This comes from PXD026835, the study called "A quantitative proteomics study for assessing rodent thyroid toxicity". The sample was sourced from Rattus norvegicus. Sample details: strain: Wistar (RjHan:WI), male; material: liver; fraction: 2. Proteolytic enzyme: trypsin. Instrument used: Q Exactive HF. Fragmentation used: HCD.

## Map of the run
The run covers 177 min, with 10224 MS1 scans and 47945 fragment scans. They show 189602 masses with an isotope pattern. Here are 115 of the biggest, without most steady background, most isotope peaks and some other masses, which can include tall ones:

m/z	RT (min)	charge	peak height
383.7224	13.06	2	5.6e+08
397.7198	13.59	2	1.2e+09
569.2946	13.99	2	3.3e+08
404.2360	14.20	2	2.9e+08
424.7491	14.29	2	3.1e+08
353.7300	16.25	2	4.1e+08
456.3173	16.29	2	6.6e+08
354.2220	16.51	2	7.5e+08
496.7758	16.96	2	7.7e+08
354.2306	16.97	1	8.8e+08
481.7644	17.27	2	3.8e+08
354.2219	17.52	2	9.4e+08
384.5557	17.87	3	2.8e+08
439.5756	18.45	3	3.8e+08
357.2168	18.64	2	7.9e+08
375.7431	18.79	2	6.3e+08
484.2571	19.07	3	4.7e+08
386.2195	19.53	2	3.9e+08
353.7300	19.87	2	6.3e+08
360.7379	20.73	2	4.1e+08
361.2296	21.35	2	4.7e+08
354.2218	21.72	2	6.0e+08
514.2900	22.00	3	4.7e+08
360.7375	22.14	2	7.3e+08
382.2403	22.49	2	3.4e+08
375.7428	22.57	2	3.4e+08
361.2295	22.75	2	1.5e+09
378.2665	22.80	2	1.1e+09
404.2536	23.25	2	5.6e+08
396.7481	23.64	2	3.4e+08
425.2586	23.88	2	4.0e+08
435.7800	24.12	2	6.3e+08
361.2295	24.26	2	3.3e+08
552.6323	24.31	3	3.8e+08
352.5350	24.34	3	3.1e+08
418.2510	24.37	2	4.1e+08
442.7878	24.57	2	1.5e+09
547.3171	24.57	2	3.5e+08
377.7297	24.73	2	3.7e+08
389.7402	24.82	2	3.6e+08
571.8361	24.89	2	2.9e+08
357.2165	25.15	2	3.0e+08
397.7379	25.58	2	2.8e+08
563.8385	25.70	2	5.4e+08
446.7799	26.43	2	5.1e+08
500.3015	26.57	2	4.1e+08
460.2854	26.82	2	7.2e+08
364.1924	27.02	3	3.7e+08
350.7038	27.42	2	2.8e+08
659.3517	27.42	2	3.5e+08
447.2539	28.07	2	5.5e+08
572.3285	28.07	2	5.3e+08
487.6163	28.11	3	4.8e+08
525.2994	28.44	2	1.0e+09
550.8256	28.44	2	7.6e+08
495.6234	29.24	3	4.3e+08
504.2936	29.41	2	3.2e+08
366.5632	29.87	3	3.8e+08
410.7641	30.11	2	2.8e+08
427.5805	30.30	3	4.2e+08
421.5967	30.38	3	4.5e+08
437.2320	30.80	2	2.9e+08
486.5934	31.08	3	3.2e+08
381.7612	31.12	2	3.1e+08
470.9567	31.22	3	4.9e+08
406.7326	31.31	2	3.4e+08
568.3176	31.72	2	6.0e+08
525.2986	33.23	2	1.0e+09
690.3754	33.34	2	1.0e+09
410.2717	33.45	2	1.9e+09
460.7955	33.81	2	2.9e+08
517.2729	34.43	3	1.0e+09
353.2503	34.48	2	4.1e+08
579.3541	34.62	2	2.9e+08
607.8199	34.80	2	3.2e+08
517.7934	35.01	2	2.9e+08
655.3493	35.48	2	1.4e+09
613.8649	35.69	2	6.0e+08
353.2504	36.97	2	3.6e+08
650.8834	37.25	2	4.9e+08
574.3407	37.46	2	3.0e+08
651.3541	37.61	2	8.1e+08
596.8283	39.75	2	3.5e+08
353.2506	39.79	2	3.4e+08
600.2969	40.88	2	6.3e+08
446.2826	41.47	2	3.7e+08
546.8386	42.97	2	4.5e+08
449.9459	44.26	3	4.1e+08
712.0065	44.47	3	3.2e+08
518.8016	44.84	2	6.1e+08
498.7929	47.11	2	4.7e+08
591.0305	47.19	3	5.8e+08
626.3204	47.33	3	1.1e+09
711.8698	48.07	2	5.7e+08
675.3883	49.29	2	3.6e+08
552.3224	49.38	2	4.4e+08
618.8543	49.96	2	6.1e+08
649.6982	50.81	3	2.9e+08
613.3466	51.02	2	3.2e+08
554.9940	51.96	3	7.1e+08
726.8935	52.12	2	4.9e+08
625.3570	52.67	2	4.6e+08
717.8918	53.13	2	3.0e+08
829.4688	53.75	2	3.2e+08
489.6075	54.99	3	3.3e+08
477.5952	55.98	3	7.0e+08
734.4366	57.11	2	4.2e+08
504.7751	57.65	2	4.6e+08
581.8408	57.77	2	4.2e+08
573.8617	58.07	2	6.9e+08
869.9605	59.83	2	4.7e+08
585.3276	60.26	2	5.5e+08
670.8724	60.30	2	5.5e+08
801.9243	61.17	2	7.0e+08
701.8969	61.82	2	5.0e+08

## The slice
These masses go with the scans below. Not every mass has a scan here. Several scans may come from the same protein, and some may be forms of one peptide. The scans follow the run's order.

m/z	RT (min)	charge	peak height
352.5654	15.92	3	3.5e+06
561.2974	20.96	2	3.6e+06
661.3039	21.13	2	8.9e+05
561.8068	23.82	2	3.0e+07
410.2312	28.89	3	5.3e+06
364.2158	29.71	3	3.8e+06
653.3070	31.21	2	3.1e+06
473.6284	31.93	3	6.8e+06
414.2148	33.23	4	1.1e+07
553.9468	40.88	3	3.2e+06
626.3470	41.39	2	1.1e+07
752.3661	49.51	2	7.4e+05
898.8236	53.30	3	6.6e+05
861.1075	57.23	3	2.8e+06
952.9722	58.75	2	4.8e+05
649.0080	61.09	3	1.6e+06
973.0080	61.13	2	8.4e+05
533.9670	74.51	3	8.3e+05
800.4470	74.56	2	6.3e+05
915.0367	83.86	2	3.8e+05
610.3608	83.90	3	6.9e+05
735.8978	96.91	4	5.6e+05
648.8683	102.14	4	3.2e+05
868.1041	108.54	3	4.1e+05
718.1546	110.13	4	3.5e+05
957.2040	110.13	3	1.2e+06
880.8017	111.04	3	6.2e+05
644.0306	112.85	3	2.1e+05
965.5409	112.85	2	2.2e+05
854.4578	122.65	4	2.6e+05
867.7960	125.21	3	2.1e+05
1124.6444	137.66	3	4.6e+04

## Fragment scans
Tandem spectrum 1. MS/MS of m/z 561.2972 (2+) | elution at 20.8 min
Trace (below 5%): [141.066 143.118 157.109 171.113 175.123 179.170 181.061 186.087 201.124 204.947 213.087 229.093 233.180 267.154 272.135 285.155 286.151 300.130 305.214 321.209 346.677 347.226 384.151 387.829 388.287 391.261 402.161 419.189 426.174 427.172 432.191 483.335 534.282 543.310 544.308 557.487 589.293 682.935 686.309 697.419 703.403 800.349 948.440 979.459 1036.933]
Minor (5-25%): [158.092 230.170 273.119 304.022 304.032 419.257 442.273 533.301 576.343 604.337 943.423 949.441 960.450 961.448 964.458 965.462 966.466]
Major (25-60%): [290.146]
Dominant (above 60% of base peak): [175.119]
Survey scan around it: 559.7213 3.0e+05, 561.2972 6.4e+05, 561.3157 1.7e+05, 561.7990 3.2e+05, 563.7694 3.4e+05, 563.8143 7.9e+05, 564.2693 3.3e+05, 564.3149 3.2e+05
Putative IDs:
1) [TMTpro]-NNAVEDR, probability 99%
Protein: CUGBP Elav-like family member 1 (Celf1, Q4QQT3)
What each peak is: y1 = 175.119 | y2 = 290.146 | y1-NH3 = 158.092 | b2 = 533.301 | b3 = 604.337 | a3 = 576.343 | y2-NH3 = 273.119 | b1 = 419.257 | y1-H2O = 157.109 | whole tag = 305.214 | y5 = 589.293 | y6-NH3 = 686.309 | int NA = 186.087 | y2-H2O = 272.135 | y3 = 419.189 | a1 = 391.261 | b4 = 703.403 | int AV = 171.113 | y3-NH3 = 402.161 | int AV-CO = 143.118 | int NAV = 285.155

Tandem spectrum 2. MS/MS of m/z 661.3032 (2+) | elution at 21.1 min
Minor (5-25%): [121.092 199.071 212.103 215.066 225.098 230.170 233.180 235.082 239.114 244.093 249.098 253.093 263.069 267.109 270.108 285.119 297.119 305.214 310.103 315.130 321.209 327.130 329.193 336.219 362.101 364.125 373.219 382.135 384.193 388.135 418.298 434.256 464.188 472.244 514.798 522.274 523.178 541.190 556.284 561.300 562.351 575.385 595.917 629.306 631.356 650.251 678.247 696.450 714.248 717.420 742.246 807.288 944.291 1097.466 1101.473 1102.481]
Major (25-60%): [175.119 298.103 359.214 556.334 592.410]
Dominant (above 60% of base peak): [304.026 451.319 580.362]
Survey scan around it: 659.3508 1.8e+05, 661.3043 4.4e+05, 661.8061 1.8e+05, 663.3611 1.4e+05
Putative IDs:
1) [Acetyl]-GDM[Oxidation]QDHEK[TMTpro], probability 98%
Protein: Band 3 anion transport protein (Slc4a1, P23562)
What each peak is: y1 = 451.319 | y2 = 580.362 | b3-CH4SO = 298.103 | y3 = 717.420 | b7-CH4SO = 807.288 | b6-CH4SO = 678.247 | b2 = 215.066 | whole tag = 305.214 | y2-H2O = 562.351 | b3 = 362.101 | int DHE-H2O = 364.125 | b5-CH4SO = 541.190 | y5-NH3++ = 472.244 | int DHE = 382.135 | a6 = 714.248 | precursor-CH4SO++ = 629.306 | b6 = 742.246

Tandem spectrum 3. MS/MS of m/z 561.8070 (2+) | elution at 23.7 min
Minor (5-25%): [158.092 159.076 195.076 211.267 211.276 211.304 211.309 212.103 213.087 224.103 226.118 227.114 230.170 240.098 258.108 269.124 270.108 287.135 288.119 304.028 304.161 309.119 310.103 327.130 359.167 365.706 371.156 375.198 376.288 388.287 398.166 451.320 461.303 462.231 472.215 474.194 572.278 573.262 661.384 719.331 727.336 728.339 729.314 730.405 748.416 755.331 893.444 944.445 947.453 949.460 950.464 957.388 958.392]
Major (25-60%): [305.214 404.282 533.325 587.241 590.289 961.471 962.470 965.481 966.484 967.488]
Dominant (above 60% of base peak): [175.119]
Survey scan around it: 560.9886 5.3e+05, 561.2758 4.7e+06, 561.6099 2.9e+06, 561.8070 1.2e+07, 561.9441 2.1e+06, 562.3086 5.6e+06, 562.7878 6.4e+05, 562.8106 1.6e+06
Putative IDs:
1) [TMTpro]-VEQSAER, probability 99%
Protein: AP-2 complex subunit beta (Ap2b1, P62944) (or a close relative)
What each peak is: y1 = 175.119 | whole tag = 305.214 | y5 = 590.289 | b2 = 533.325 | b1 = 404.282 | y1-NH3 = 158.092 | b3 = 661.384 | y6 = 719.331 | y2-NH3 = 287.135 | b4 = 748.416 | y5-NH3 = 573.262 | a1 = 376.288 | b4-H2O = 730.405 | y5-H2O = 572.278 | y4 = 462.231 | int SAE = 288.119 | y3 = 375.198 | int SAE-H2O = 270.108 | y2 = 304.161

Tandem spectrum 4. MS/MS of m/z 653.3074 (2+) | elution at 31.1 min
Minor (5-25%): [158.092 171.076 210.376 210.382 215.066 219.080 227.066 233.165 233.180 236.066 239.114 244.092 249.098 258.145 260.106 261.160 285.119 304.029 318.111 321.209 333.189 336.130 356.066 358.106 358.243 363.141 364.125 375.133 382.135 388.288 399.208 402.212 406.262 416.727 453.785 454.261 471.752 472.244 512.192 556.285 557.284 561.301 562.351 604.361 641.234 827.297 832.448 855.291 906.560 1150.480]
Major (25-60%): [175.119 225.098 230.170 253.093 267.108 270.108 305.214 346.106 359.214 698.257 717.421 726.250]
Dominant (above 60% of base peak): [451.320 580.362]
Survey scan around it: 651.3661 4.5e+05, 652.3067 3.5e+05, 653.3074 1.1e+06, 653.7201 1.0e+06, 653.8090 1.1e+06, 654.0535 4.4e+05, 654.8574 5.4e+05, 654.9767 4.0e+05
Against scan 2, this peptide measures about 15.99 Da lighter. The peaks in common include scan 2's b2, y1, y2 and y3. Moved by the same mass: scan 2's b3 to 346.106, b6 to 726.250.
Putative IDs:
1) [Acetyl]-GDMQDHEK[TMTpro], probability 99%
Protein: Band 3 anion transport protein (Slc4a1, P23562)
What each peak is: y1 = 451.320 | y2 = 580.362 | b3 = 346.106 | whole tag = 305.214 | b6 = 726.250 | a6 = 698.257 | y3 = 717.421 | int DHE-H2O = 364.125 | b2 = 215.066 | y2-H2O = 562.351 | int DHE = 382.135 | int DMQ = 375.133 | b7 = 855.291 | y4 = 832.448 | a7 = 827.297 | y5-NH3++ = 472.244 | a3 = 318.111 | y4++ = 416.727 | int MQDH = 512.192 | y5-H2O++ = 471.752

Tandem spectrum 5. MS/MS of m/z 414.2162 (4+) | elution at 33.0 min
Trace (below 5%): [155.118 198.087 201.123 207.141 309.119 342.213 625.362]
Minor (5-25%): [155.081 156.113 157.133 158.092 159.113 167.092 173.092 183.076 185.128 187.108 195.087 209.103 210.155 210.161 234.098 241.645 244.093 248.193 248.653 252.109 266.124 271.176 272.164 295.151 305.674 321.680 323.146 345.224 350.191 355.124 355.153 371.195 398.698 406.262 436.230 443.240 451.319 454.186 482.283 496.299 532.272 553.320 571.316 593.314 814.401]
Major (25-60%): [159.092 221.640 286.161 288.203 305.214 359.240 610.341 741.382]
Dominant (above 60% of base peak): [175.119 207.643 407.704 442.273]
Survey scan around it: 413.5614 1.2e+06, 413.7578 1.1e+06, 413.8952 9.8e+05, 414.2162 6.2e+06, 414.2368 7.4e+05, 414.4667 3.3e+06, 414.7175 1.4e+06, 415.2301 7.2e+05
Putative IDs:
1) [TMTpro]-HEAGDVMGGHAIR, probability 99%
Protein: Cathepsin B (Ctsb, P00787)
What each peak is: b1 = 442.273 | y1 = 175.119 | b5++ = 407.704 | y2 = 288.203 | y6 = 610.341 | y3 = 359.240 | b1++ = 221.640 | whole tag = 305.214 | y7 = 741.382 | b2++ = 286.161 | int AGD = 244.093 | int GGHA = 323.146 | int GGH = 252.109 | y1-NH3 = 158.092 | b3++ = 321.680 | int HA = 209.103 | y4++ = 248.653 | b4++ = 350.191 | int AI-CO = 157.133 | b5-H2O++ = 398.698 | y5 = 553.320 | int GH = 195.087 | y4 = 496.299 | y2-NH3 = 271.176 | b5 = 814.401 | int GH-CO = 167.092 | y6++ = 305.674 | y7++ = 371.195 | int GHA = 266.124 | y6-NH3 = 593.314 | int AI = 185.128 | b2 = 571.316 | y3-NH3 = 342.213

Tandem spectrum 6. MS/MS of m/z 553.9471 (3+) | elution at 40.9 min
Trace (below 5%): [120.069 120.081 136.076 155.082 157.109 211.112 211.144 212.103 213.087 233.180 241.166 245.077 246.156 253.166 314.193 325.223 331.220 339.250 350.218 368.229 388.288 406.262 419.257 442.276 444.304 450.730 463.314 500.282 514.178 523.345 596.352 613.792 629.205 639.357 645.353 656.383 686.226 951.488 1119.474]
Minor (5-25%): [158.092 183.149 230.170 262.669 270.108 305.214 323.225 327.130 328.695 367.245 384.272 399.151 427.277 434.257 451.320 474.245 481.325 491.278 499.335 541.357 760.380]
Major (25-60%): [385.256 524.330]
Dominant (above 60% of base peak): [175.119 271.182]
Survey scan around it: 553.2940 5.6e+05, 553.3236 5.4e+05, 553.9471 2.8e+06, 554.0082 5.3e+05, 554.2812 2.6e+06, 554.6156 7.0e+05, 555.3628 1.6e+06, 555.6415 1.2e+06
Putative IDs:
1) [TMTpro]-EGPGDEDDPLRR, probability 99%
Protein: Band 3 anion transport protein (Slc4a1, P23562)
What each peak is: y4++ = 271.182 | y1 = 175.119 | y4-NH3 = 524.330 | y4 = 541.357 | b2 = 491.278 | b1 = 434.257 | y4-NH3++ = 262.669 | whole tag = 305.214 | int PLR = 367.245 | y3-NH3 = 427.277 | int PGD = 270.108 | y1-NH3 = 158.092 | y5++ = 328.695 | b5 = 760.380 | int PL-CO = 183.149 | int GPGD = 327.130 | int PGDE = 399.151 | a1 = 406.262 | y7++ = 450.730 | int PL = 211.144 | int PGDEDD = 629.205 | y2-NH3 = 314.193 | int GPG = 212.103 | int GP = 155.082 | y11++ = 613.792 | int PGDED = 514.178 | y5-NH3 = 639.357 | y3 = 444.304 | b4 = 645.353 | int DE = 245.077 | int DP = 213.087 | y2 = 331.220 | y5 = 656.383 | y1-H2O = 157.109 | y4-H2O = 523.345 | b8 = 1119.474

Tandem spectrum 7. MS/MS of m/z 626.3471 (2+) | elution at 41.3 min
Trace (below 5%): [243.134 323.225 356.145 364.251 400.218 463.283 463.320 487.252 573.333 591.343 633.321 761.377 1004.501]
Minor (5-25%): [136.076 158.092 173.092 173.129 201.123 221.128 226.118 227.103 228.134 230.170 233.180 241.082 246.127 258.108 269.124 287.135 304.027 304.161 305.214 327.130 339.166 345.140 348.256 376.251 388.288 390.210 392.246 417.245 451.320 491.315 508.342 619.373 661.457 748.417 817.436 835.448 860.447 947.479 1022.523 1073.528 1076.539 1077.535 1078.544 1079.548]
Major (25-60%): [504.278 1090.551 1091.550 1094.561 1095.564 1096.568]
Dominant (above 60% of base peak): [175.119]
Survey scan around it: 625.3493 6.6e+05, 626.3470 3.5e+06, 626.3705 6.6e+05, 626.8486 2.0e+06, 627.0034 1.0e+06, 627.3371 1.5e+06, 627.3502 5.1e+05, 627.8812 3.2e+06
Putative IDs:
1) [TMTpro]-SVSAADIER, probability 99%
Protein: Katanin p60 ATPase-containing subunit A1 (Katna1, Q6E0V2)
What each peak is: y1 = 175.119 | b2 = 491.315 | whole tag = 305.214 | b1 = 392.246 | y1-NH3 = 158.092 | b6 = 835.448 | int AAD = 258.108 | b6-H2O = 817.436 | y2-NH3 = 287.135 | y8 = 860.447 | y2 = 304.161 | y3 = 417.245 | int SAAD = 345.140 | a1 = 364.251 | y3-NH3 = 400.218 | y7 = 761.377 | a2 = 463.320

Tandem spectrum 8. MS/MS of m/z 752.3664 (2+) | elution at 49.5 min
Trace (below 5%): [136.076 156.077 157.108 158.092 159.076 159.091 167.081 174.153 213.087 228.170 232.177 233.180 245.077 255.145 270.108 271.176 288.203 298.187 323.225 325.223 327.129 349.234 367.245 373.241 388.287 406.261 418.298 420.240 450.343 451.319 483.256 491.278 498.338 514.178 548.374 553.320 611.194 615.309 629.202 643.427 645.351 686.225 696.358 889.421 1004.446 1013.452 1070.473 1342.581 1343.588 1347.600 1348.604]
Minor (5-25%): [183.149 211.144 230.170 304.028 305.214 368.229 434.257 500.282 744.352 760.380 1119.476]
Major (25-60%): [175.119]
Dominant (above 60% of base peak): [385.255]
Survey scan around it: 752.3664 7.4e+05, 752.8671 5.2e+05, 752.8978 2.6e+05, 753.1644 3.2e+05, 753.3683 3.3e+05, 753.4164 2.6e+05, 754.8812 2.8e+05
Against scan 6, the neutral mass is about 156.10 Da lighter. Recurring here: scan 6's b1, b2, b4, b5, b8 and y1. Shifted by that mass: that scan's y3 to 288.203 (y2 here), y4 to 385.255 (y3 here), y5 to 500.282 (y4 here).
Putative IDs:
1) [TMTpro]-EGPGDEDDPLR, probability 99%
Protein: Band 3 anion transport protein (Slc4a1, P23562)
What each peak is: y3 = 385.255 | y1 = 175.119 | b1 = 434.257 | y3-NH3 = 368.229 | y4 = 500.282 | whole tag = 305.214 | y6 = 744.352 | int PL-CO = 183.149 | b5 = 760.380 | b8 = 1119.476 | int PL = 211.144 | y10 = 1070.473 | y2-NH3 = 271.176 | a1 = 406.261 | y3-H2O = 367.245 | b2 = 491.278 | y1-NH3 = 158.092 | y5 = 615.309 | y2 = 288.203 | b7 = 1004.446 | b4 = 645.351 | int PGD = 270.108 | int PGDEDD = 629.202 | int PGDED = 514.178 | y4-NH3 = 483.256 | int GPGD = 327.129 | y9 = 1013.452 | int DE = 245.077 | int DP = 213.087 | b6 = 889.421 | y1-H2O = 157.108

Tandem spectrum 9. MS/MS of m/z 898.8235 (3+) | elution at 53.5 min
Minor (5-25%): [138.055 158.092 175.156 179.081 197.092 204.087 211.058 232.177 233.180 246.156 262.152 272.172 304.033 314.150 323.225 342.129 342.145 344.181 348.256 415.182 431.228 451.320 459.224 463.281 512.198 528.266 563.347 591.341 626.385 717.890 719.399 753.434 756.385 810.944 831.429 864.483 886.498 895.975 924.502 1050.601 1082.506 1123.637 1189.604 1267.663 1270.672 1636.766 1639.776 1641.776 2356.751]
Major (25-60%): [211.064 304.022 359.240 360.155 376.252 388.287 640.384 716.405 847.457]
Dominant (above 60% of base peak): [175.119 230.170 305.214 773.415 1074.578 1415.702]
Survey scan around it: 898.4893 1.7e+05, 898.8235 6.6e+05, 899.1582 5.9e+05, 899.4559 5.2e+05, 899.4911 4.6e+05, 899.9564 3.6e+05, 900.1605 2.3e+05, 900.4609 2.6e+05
Putative IDs:
1) [TMTpro]-ASQQQK[TMTpro]PEDSTIPSTELAR, probability 99%
Protein: 26S proteasome non-ATPase regulatory subunit 8 (Psmd8, F1LMQ3)
What each peak is: y1 = 175.119 | y7 = 773.415 | y10 = 1074.578 | whole tag = 305.214 | y13 = 1415.702 | b6++ = 640.384 | b1 = 376.252 | y3 = 359.240 | b5 = 847.457 | b3 = 591.341 | b4 = 719.399 | a1 = 348.256 | y2 = 246.156 | int PSTEL = 528.266 | b2 = 463.281 | y8 = 886.498 | b9++ = 810.944 | y11 = 1189.604 | int PED = 342.129 | y14++ = 924.502 | int PSTE = 415.182 | y7-NH3 = 756.385 | a3 = 563.347 | y1-NH3 = 158.092 | int TEL = 344.181 | b8++ = 753.434 | b11-H2O++ = 895.975

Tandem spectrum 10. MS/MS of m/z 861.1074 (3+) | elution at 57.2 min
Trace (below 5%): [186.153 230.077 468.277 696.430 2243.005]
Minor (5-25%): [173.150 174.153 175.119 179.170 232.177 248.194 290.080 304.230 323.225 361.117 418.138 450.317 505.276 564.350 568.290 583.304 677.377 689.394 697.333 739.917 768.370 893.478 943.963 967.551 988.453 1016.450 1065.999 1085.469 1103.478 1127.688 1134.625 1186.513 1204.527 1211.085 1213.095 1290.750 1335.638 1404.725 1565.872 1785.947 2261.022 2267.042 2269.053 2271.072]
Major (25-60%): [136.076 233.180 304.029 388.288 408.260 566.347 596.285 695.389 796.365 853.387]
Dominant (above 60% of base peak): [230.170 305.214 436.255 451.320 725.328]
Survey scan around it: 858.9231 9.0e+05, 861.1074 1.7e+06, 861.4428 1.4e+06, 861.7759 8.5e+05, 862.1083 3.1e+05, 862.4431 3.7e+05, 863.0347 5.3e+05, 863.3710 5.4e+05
Putative IDs:
1) [TMTpro]-MC[Carbamidomethyl]EAGYSTSYK[TMTpro]EDK[TMTpro], probability 99%
Protein: Cathepsin B (Ctsb, P00787)
What each peak is: y1 = 451.320 | whole tag = 305.214 | b1 = 436.255 | b3 = 725.328 | b5 = 853.387 | immonium Y = 136.076 | y3 = 695.389 | a1 = 408.260 | b4 = 796.365 | y2 = 566.347 | b2 = 596.285 | a3 = 697.333 | b6 = 1016.450 | a6 = 988.453 | int C[Carbamidomethyl]EA = 361.117 | a2 = 568.290 | y8 = 1565.872 | y3-H2O = 677.377 | b7 = 1103.478 | y4 = 1127.688 | a4 = 768.370 | int C[Carbamidomethyl]EAG = 418.138 | int C[Carbamidomethyl]E = 290.080 | b13++ = 1065.999 | y4++ = 564.350 | b7-H2O = 1085.469 | y6++ = 689.394 | b11++ = 943.963 | b8 = 1204.527 | b8-H2O = 1186.513 | y10 = 1785.947 | y10++ = 893.478 | y7++ = 739.917 | y5 = 1290.750

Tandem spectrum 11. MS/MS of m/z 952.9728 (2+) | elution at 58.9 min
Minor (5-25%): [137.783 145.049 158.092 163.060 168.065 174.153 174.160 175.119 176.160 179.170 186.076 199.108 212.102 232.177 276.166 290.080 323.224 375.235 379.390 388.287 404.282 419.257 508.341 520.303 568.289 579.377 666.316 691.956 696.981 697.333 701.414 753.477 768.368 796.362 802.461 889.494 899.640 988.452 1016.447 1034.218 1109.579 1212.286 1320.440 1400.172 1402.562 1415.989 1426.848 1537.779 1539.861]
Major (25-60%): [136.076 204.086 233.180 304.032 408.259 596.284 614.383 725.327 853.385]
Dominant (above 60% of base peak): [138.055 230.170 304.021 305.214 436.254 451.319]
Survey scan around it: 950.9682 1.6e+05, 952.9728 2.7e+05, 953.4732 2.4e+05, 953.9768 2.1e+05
Against scan 10, the neutral mass is about 676.37 Da lighter. Recurring here: scan 10's b1, b2, b3, b4, b5, b6 and y1. Moved by the same mass: that scan's y5 to 614.383 (y2 here), y8 to 889.494 (y5 here), y10 to 1109.579 (y7 here).
Putative IDs:
1) [TMTpro]-MC[Carbamidomethyl]EAGYSTSYK[TMTpro], probability 99%
Protein: Cathepsin B (Ctsb, P00787)
What each peak is: whole tag = 305.214 | b1 = 436.254 | y1 = 451.319 | b3 = 725.327 | b5 = 853.385 | a1 = 408.259 | b2 = 596.284 | immonium Y = 136.076 | y2 = 614.383 | b4 = 796.362 | y5 = 889.494 | a3 = 697.333 | y3 = 701.414 | a6 = 988.452 | y4 = 802.461 | y7 = 1109.579 | a2 = 568.289 | b6 = 1016.447 | a4 = 768.368

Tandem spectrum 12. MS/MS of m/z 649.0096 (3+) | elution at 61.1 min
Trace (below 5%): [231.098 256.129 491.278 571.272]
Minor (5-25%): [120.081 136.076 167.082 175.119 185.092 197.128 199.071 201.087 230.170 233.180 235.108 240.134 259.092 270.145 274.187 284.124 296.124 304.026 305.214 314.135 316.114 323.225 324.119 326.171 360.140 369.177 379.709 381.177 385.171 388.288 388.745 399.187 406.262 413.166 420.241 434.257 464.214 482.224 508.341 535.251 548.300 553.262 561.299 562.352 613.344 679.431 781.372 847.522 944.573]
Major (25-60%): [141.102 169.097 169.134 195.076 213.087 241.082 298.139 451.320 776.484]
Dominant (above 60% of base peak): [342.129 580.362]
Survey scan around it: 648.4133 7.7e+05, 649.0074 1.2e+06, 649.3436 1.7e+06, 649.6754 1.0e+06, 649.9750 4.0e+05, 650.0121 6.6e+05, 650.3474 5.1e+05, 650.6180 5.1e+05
Putative IDs:
1) [Acetyl]-SETAPAETTAPAPVEK[TMTpro], probability 99%
Protein: Histone H1.5 (H1-5, D3ZBN0)
What each peak is: b3-H2O = 342.129 | y2 = 580.362 | y1 = 451.320 | int PAE = 298.139 | y4 = 776.484 | b2-H2O = 241.082 | b4-H2O = 413.166 | whole tag = 305.214 | y3 = 679.431 | y6 = 944.573 | int ETAP = 399.187 | b3 = 360.140 | y4++ = 388.745 | y2-H2O = 562.352 | b2 = 259.092 | int APA = 240.134 | int TAP = 270.145 | int APAE = 369.177 | int PVE = 326.171 | y5 = 847.522 | a2 = 231.098 | int PAETTA = 571.272

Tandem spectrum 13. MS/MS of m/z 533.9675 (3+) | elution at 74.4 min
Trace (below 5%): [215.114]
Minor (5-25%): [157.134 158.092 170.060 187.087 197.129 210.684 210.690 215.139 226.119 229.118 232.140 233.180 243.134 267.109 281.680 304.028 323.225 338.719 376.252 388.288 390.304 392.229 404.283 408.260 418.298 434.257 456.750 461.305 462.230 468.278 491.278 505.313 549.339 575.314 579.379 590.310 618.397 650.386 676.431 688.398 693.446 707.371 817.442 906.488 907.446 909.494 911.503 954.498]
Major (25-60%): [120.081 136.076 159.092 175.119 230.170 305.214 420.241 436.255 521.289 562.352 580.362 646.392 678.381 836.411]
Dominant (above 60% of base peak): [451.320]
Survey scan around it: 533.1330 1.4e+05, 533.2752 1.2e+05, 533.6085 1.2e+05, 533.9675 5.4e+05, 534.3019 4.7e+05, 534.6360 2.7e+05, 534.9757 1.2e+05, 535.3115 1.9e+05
Putative IDs:
1) [TMTpro]-DTWEALEK[TMTpro], probability 98%
Protein: Aldo-keto reductase family 1 member C15 (Akr1c15, D3ZF77)
What each peak is: y1 = 451.320 | whole tag = 305.214 | immonium W = 159.092 | b2 = 521.289 | y2 = 580.362 | b1 = 420.241 | y2-H2O = 562.352 | b4 = 836.411 | b3 = 707.371 | b5 = 907.446 | y2-H2O++ = 281.680 | y3 = 693.446

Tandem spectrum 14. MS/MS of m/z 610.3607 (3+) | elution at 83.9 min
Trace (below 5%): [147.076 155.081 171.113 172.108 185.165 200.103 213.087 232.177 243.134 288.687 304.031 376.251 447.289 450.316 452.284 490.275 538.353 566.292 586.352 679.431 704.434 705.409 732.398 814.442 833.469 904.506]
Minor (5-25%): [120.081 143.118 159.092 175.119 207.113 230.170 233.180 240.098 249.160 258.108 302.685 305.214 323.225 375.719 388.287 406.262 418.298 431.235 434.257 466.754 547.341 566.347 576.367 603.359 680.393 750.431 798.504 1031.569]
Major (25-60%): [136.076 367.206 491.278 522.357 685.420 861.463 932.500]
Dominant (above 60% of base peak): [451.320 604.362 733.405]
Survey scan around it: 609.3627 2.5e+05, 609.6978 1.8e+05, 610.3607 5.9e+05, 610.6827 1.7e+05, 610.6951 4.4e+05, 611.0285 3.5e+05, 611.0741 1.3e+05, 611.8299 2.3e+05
Putative IDs:
1) [TMTpro]-EGLEQAVLYAK[TMTpro], probability 99%
Protein: Putative hydroxypyruvate isomerase (Hyi, F1LZJ4)
What each peak is: b3 = 604.362 | y1 = 451.320 | b4 = 733.405 | y2 = 522.357 | immonium Y = 136.076 | b2 = 491.278 | b5 = 861.463 | b6 = 932.500 | y3 = 685.420 | int EQ-H2O = 240.098 | whole tag = 305.214 | b1 = 434.257 | int EQ = 258.108 | a3 = 576.367 | y4 = 798.504 | b7 = 1031.569 | int GL-CO = 143.118 | a1 = 406.262 | int QA = 200.103 | a4 = 705.409 | int GL = 171.113 | a6 = 904.506 | b3-H2O = 586.352 | int QA-CO = 172.108 | int LE = 243.134 | a5 = 833.469

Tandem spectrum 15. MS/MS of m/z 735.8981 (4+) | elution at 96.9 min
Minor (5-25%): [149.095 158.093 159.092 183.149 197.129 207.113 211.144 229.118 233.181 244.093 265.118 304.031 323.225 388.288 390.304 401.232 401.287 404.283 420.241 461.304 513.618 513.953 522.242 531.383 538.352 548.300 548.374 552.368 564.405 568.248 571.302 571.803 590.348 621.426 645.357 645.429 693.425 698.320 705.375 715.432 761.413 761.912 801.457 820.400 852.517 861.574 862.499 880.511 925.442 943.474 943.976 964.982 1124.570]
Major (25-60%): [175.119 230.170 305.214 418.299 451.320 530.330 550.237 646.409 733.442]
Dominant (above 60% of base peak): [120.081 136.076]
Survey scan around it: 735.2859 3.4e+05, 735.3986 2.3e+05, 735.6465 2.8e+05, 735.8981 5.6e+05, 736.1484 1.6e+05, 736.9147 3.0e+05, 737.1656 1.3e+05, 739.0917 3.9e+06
Putative IDs:
1) [TMTpro]-LLDSFIYEDQIRPQDRDELLR isolated at M+2, probability 99%
Protein: Band 3 anion transport protein (Slc4a1, P23562)
What each peak is: immonium F = 120.081 | immonium Y = 136.076 | y1 = 175.119 | b1 = 418.299 | whole tag = 305.214 | b4 = 733.442 | b3 = 646.409 | y4 = 530.330 | b5 = 880.511 | b2 = 531.383 | b4-H2O = 715.432 | a1 = 390.304 | y12+++ isotope = 513.953 | y12-NH3++ isotope = 761.912 | y3 = 401.287 | y5 = 645.357 | y6++ = 401.232 | a5 = 852.517 | int DQ = 244.093 | y9++ isotope = 571.803 | y12-NH3++ = 761.413 | y9++ = 571.302 | y1-NH3 = 158.093 | y15-NH3++ = 964.982 | y12+++ = 513.618 | int LD = 229.118 | y6 = 801.457 | y9-NH3 = 1124.570 | b5-H2O = 862.499

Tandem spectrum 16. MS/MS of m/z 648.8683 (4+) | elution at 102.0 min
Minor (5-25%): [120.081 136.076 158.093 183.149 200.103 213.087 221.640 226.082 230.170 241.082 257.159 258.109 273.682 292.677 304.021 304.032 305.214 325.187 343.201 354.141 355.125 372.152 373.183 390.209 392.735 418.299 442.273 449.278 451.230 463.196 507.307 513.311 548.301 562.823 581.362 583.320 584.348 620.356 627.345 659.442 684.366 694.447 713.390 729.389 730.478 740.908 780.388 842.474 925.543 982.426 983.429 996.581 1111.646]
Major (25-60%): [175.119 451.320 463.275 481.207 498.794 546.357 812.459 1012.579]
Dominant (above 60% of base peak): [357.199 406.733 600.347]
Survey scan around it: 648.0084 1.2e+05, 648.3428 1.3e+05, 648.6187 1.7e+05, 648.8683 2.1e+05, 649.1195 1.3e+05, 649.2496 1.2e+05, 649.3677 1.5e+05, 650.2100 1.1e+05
Putative IDs:
1) [TMTpro]-HAAEVLAQENLVGLLEPINTR isolated at M+1, probability 99%
Protein: Putative hydroxypyruvate isomerase (Hyi, F1LZJ4)
What each peak is: b5++ = 406.733 | b4++ = 357.199 | y5 = 600.347 | b6++ = 463.275 | b7++ = 498.794 | y9 = 1012.579 | b5 = 812.459 | y1 = 175.119 | b9++ = 627.345 | y6 = 729.389 | b6 = 925.543 | y7 = 842.474 | b4 = 713.390 | whole tag = 305.214 | b1 = 442.273 | b2++ = 257.159 | b7 = 996.581 | b8++ = 562.823 | b3++ = 292.677 | b2 = 513.311 | b10++ = 684.366 | y5-NH3 = 583.320 | int AQ = 200.103 | b3 = 584.348 | y3 = 390.209 | y10 = 1111.646 | b1++ = 221.640 | int QEN = 372.152 | int PIN = 325.187 | int QE = 258.109 | y3-NH3 = 373.183 | b11++ = 740.908 | int QEN-H2O = 354.141 | y1-NH3 = 158.093

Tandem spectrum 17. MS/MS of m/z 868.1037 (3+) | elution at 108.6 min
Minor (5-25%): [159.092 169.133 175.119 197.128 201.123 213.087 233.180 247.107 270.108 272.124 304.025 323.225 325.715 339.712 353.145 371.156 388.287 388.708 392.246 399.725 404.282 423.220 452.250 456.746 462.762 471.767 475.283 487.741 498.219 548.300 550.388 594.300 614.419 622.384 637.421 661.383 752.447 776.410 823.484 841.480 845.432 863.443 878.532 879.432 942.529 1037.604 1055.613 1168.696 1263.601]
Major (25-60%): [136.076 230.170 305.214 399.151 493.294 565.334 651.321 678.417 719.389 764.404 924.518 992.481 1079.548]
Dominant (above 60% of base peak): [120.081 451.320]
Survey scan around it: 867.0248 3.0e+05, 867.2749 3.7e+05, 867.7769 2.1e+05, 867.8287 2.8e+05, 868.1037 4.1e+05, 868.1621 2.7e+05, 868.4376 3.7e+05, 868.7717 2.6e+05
Putative IDs:
1) [TMTpro]-STPEGSEVGDFLSLDLGGTNFR, probability 99%
Protein: Hexokinase-4 (Gck, P17712)
What each peak is: immonium F = 120.081 | b2 = 493.294 | y7 = 764.404 | whole tag = 305.214 | b7 = 992.481 | y6 = 651.321 | y10 = 1079.548 | b4 = 719.389 | y8 = 879.432 | y1 = 175.119 | b5 = 776.410 | b1 = 392.246 | b6-H2O = 845.432 | int PEGS = 371.156 | y5 = 594.300 | b6 = 863.443 | b2-H2O = 475.283 | b10 = 1263.601 | int VGD = 272.124

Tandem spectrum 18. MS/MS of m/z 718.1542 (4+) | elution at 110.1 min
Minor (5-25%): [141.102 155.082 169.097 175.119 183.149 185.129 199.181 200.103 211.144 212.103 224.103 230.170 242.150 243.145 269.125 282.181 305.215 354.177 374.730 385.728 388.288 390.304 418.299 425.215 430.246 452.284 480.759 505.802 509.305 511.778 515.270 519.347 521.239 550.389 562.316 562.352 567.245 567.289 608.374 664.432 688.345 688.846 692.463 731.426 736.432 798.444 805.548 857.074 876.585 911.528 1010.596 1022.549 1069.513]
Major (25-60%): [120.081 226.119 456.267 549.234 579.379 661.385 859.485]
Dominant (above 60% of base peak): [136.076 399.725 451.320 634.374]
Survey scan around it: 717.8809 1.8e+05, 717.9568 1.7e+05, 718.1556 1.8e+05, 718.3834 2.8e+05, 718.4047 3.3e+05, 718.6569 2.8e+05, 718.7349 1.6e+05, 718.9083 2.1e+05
Putative IDs:
1) [TMTpro]-ITDPQYFLDTPQQAAAILQK[TMTpro], probability 99%
Protein: Putative hydroxypyruvate isomerase (Hyi, F1LZJ4)
What each peak is: b3 = 634.374 | y1 = 451.320 | immonium Y = 136.076 | int PQ = 226.119 | b5 = 859.485 | immonium F = 120.081 | y2 = 579.379 | y3 = 692.463 | int PQQ = 354.177 | b1 = 418.299 | whole tag = 305.215 | y2-NH3 = 562.352 | b2 = 519.347 | int PQQA = 425.215 | y4 = 805.548 | b6 = 1022.549 | int LQ = 242.150 | y5 = 876.585 | a1 = 390.304 | int QA = 200.103 | int PQQAAA = 567.289 | b4 = 731.426 | int AI = 185.129

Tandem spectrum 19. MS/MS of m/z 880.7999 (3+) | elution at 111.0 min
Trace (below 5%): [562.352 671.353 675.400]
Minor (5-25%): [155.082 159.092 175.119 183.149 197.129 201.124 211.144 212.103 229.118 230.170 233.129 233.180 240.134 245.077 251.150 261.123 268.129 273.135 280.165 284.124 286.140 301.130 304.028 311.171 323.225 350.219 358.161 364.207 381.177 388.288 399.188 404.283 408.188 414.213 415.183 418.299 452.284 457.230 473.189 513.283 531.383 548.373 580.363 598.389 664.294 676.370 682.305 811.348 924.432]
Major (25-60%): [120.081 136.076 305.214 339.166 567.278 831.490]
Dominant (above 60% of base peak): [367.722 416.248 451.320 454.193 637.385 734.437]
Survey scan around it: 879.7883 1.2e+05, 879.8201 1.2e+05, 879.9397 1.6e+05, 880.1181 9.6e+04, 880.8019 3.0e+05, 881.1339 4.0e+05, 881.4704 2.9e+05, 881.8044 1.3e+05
Putative IDs: unknown

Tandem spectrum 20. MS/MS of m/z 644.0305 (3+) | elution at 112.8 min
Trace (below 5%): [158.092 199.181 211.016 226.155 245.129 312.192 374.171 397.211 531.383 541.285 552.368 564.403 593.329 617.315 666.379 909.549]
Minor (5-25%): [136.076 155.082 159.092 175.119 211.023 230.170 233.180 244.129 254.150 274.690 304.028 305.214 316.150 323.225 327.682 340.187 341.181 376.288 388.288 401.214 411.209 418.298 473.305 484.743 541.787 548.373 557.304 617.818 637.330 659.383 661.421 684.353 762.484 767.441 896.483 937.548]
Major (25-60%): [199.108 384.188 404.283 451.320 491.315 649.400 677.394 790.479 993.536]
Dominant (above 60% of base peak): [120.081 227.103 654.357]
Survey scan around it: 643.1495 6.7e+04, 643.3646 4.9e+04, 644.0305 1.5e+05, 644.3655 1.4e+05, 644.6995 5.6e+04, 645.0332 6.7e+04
Putative IDs:
1) [TMTpro]-VSWLFPELPGVPER, probability 99%
Protein: Putative hydroxypyruvate isomerase (Hyi, F1LZJ4)
What each peak is: immonium F = 120.081 | y6 = 654.357 | int PE = 227.103 | b3 = 677.394 | b1 = 404.283 | y9 = 993.536 | b2 = 491.315 | b4 = 790.479 | y3-NH3 = 384.188 | int PE-CO = 199.108 | a3 = 649.400 | y1 = 175.119 | y7 = 767.441 | y3 = 401.214 | b3-H2O = 659.383 | whole tag = 305.214 | y5 = 557.304 | int PG = 155.082 | a1 = 376.288 | int PEL = 340.187 | immonium W = 159.092 | b2-H2O = 473.305 | a4 = 762.484 | y8 = 896.483 | b5 = 937.548 | int PGV = 254.150 | y6++ = 327.682 | y6-NH3 = 637.330 | int FPE = 374.171 | int ELPG = 397.211 | int PELPGV = 593.329 | int FP = 245.129 | a5 = 909.549 | y1-NH3 = 158.092

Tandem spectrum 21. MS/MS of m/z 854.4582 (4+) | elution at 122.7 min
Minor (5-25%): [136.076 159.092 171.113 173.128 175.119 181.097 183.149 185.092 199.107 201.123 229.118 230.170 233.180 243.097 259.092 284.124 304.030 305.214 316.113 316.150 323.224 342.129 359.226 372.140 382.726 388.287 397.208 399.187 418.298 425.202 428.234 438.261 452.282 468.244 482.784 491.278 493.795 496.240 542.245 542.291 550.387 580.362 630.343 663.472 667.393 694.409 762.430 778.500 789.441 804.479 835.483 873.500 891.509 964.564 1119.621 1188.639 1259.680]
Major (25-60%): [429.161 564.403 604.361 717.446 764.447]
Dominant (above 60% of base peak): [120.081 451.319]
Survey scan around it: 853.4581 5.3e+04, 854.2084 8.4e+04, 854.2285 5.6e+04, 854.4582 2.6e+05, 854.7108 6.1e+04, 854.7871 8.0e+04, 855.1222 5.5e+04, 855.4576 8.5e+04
Putative IDs:
1) [TMTpro]-GELLSSLDSFLDC[Carbamidomethyl]SLVLPPTEAPSEK[TMTpro] isolated at M+2, probability 90%
Protein: Band 3 anion transport protein (Slc4a1, P23562)
What each peak is: y1 = 451.319 | immonium F = 120.081 | y4 = 764.447 | b3 = 604.361 | b4 = 717.446 | y9++ = 630.343 | int PPTE = 425.202 | y3 = 667.393 | whole tag = 305.214 | b2 = 491.278 | b5 = 804.479 | b6-H2O = 873.500 | int PPTEA = 496.240 | y2 = 580.362 | y4++ = 382.726 | int LD = 229.118 | int LS = 201.123 | b6 = 891.509 | int PT = 199.107 | b9-H2O = 1188.639 | int PS = 185.092 | b8 = 1119.621 | int PTEA = 399.187 | int PT-CO = 171.113 | y9 = 1259.680 | int PT-H2O = 181.097 | y5 = 835.483 | int SLD = 316.150 | int LS-CO = 173.128

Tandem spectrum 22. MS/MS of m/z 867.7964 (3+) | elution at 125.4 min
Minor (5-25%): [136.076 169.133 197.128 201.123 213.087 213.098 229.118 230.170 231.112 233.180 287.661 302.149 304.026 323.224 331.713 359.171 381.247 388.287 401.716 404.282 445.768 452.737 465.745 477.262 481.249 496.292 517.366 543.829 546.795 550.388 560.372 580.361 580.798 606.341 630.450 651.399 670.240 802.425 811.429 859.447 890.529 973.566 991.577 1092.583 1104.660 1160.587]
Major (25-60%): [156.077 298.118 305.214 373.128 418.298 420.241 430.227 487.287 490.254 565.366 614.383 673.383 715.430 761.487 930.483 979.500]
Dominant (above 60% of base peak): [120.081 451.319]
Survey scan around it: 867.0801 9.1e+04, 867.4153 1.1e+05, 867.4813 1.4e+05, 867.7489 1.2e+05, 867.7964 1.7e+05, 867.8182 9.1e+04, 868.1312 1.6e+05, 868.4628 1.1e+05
Putative IDs:
1) [TMTpro]-N[Deamidated]GPVEGAFTVFSDFLTYK[TMTpro], probability 99%
Protein: Cathepsin B (Ctsb, P00787)
What each peak is: y1 = 451.319 | immonium F = 120.081 | b1 = 420.241 | b7 = 930.483 | whole tag = 305.214 | b4 = 673.383 | y2 = 614.383 | y3 = 715.430 | b5 = 802.425 | b6 = 859.447 | b2 = 477.262 | immonium Y = 136.076 | b9-H2O = 1160.587

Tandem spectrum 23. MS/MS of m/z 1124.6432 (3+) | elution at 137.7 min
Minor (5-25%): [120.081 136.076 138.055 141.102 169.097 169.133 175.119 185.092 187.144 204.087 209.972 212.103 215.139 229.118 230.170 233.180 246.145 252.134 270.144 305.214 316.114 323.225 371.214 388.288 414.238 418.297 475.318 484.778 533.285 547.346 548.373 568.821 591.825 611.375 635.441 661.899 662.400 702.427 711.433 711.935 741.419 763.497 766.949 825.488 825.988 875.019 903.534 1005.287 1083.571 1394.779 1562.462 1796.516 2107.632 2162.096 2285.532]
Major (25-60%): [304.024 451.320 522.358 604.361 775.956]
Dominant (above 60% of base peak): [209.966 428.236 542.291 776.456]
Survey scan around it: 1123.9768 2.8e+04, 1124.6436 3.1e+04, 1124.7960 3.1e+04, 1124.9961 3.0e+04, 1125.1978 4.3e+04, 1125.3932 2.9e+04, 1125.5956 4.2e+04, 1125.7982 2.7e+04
Putative IDs: unidentified

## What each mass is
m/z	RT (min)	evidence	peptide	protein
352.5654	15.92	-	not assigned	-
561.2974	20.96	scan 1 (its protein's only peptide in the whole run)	[TMTpro]-NNAVEDR	Celf1 (rests on one peptide)
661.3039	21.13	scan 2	[Acetyl]-GDM[Oxidation]QDHEK[TMTpro]	Slc4a1
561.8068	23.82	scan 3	[TMTpro]-VEQSAER	Ap2b1 (or a close relative)
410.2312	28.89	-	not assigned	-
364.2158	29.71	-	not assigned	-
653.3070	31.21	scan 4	[Acetyl]-GDMQDHEK[TMTpro]	Slc4a1
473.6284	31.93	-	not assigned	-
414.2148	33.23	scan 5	[TMTpro]-HEAGDVMGGHAIR	Ctsb
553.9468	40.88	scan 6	[TMTpro]-EGPGDEDDPLRR	Slc4a1
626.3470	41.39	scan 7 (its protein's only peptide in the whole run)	[TMTpro]-SVSAADIER	Katna1 (rests on one peptide)
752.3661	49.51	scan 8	[TMTpro]-EGPGDEDDPLR	Slc4a1
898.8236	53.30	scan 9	[TMTpro]-ASQQQK[TMTpro]PEDSTIPSTELAR	Psmd8
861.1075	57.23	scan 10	[TMTpro]-MC[Carbamidomethyl]EAGYSTSYK[TMTpro]EDK[TMTpro]	Ctsb
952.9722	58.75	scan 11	[TMTpro]-MC[Carbamidomethyl]EAGYSTSYK[TMTpro]	Ctsb
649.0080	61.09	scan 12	[Acetyl]-SETAPAETTAPAPVEK[TMTpro]	H1-5
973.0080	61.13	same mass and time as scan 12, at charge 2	[Acetyl]-SETAPAETTAPAPVEK[TMTpro]	H1-5
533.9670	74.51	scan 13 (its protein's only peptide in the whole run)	[TMTpro]-DTWEALEK[TMTpro]	Akr1c15 (rests on one peptide)
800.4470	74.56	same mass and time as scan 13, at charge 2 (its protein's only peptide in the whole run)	[TMTpro]-DTWEALEK[TMTpro]	Akr1c15 (rests on one peptide)
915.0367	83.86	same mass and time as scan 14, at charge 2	[TMTpro]-EGLEQAVLYAK[TMTpro]	Hyi
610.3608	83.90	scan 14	[TMTpro]-EGLEQAVLYAK[TMTpro]	Hyi
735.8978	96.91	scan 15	[TMTpro]-LLDSFIYEDQIRPQDRDELLR isolated at M+2	Slc4a1
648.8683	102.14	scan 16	[TMTpro]-HAAEVLAQENLVGLLEPINTR isolated at M+1	Hyi
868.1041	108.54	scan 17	[TMTpro]-STPEGSEVGDFLSLDLGGTNFR	Gck
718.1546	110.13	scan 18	[TMTpro]-ITDPQYFLDTPQQAAAILQK[TMTpro]	Hyi
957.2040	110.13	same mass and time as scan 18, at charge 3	[TMTpro]-ITDPQYFLDTPQQAAAILQK[TMTpro]	Hyi
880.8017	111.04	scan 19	not assigned	-
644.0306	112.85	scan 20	[TMTpro]-VSWLFPELPGVPER	Hyi
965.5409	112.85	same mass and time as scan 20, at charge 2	[TMTpro]-VSWLFPELPGVPER	Hyi
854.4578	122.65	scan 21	[TMTpro]-GELLSSLDSFLDC[Carbamidomethyl]SLVLPPTEAPSEK[TMTpro] isolated at M+2	Slc4a1
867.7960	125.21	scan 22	[TMTpro]-N[Deamidated]GPVEGAFTVFSDFLTYK[TMTpro]	Ctsb
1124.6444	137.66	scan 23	not assigned	-

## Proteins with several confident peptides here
- Scans 2, 4, 6, 8, 15 and 21: 5 peptides of Band 3 anion transport protein (Slc4a1, P23562). These scans cover residues 2-9, 149-169, 318-343 and 380-391 of its 927 residues.
- Scans 5, 10, 11 and 22: 4 peptides of Cathepsin B (Ctsb, P00787). These scans cover residues 210-223, 246-263 and 269-281 of its 339 residues.
- Scans 14, 16, 18 and 20: 4 peptides of Putative hydroxypyruvate isomerase (Hyi, F1LZJ4). These scans cover residues 10-23, 88-98 and 135-175 of its 277 residues.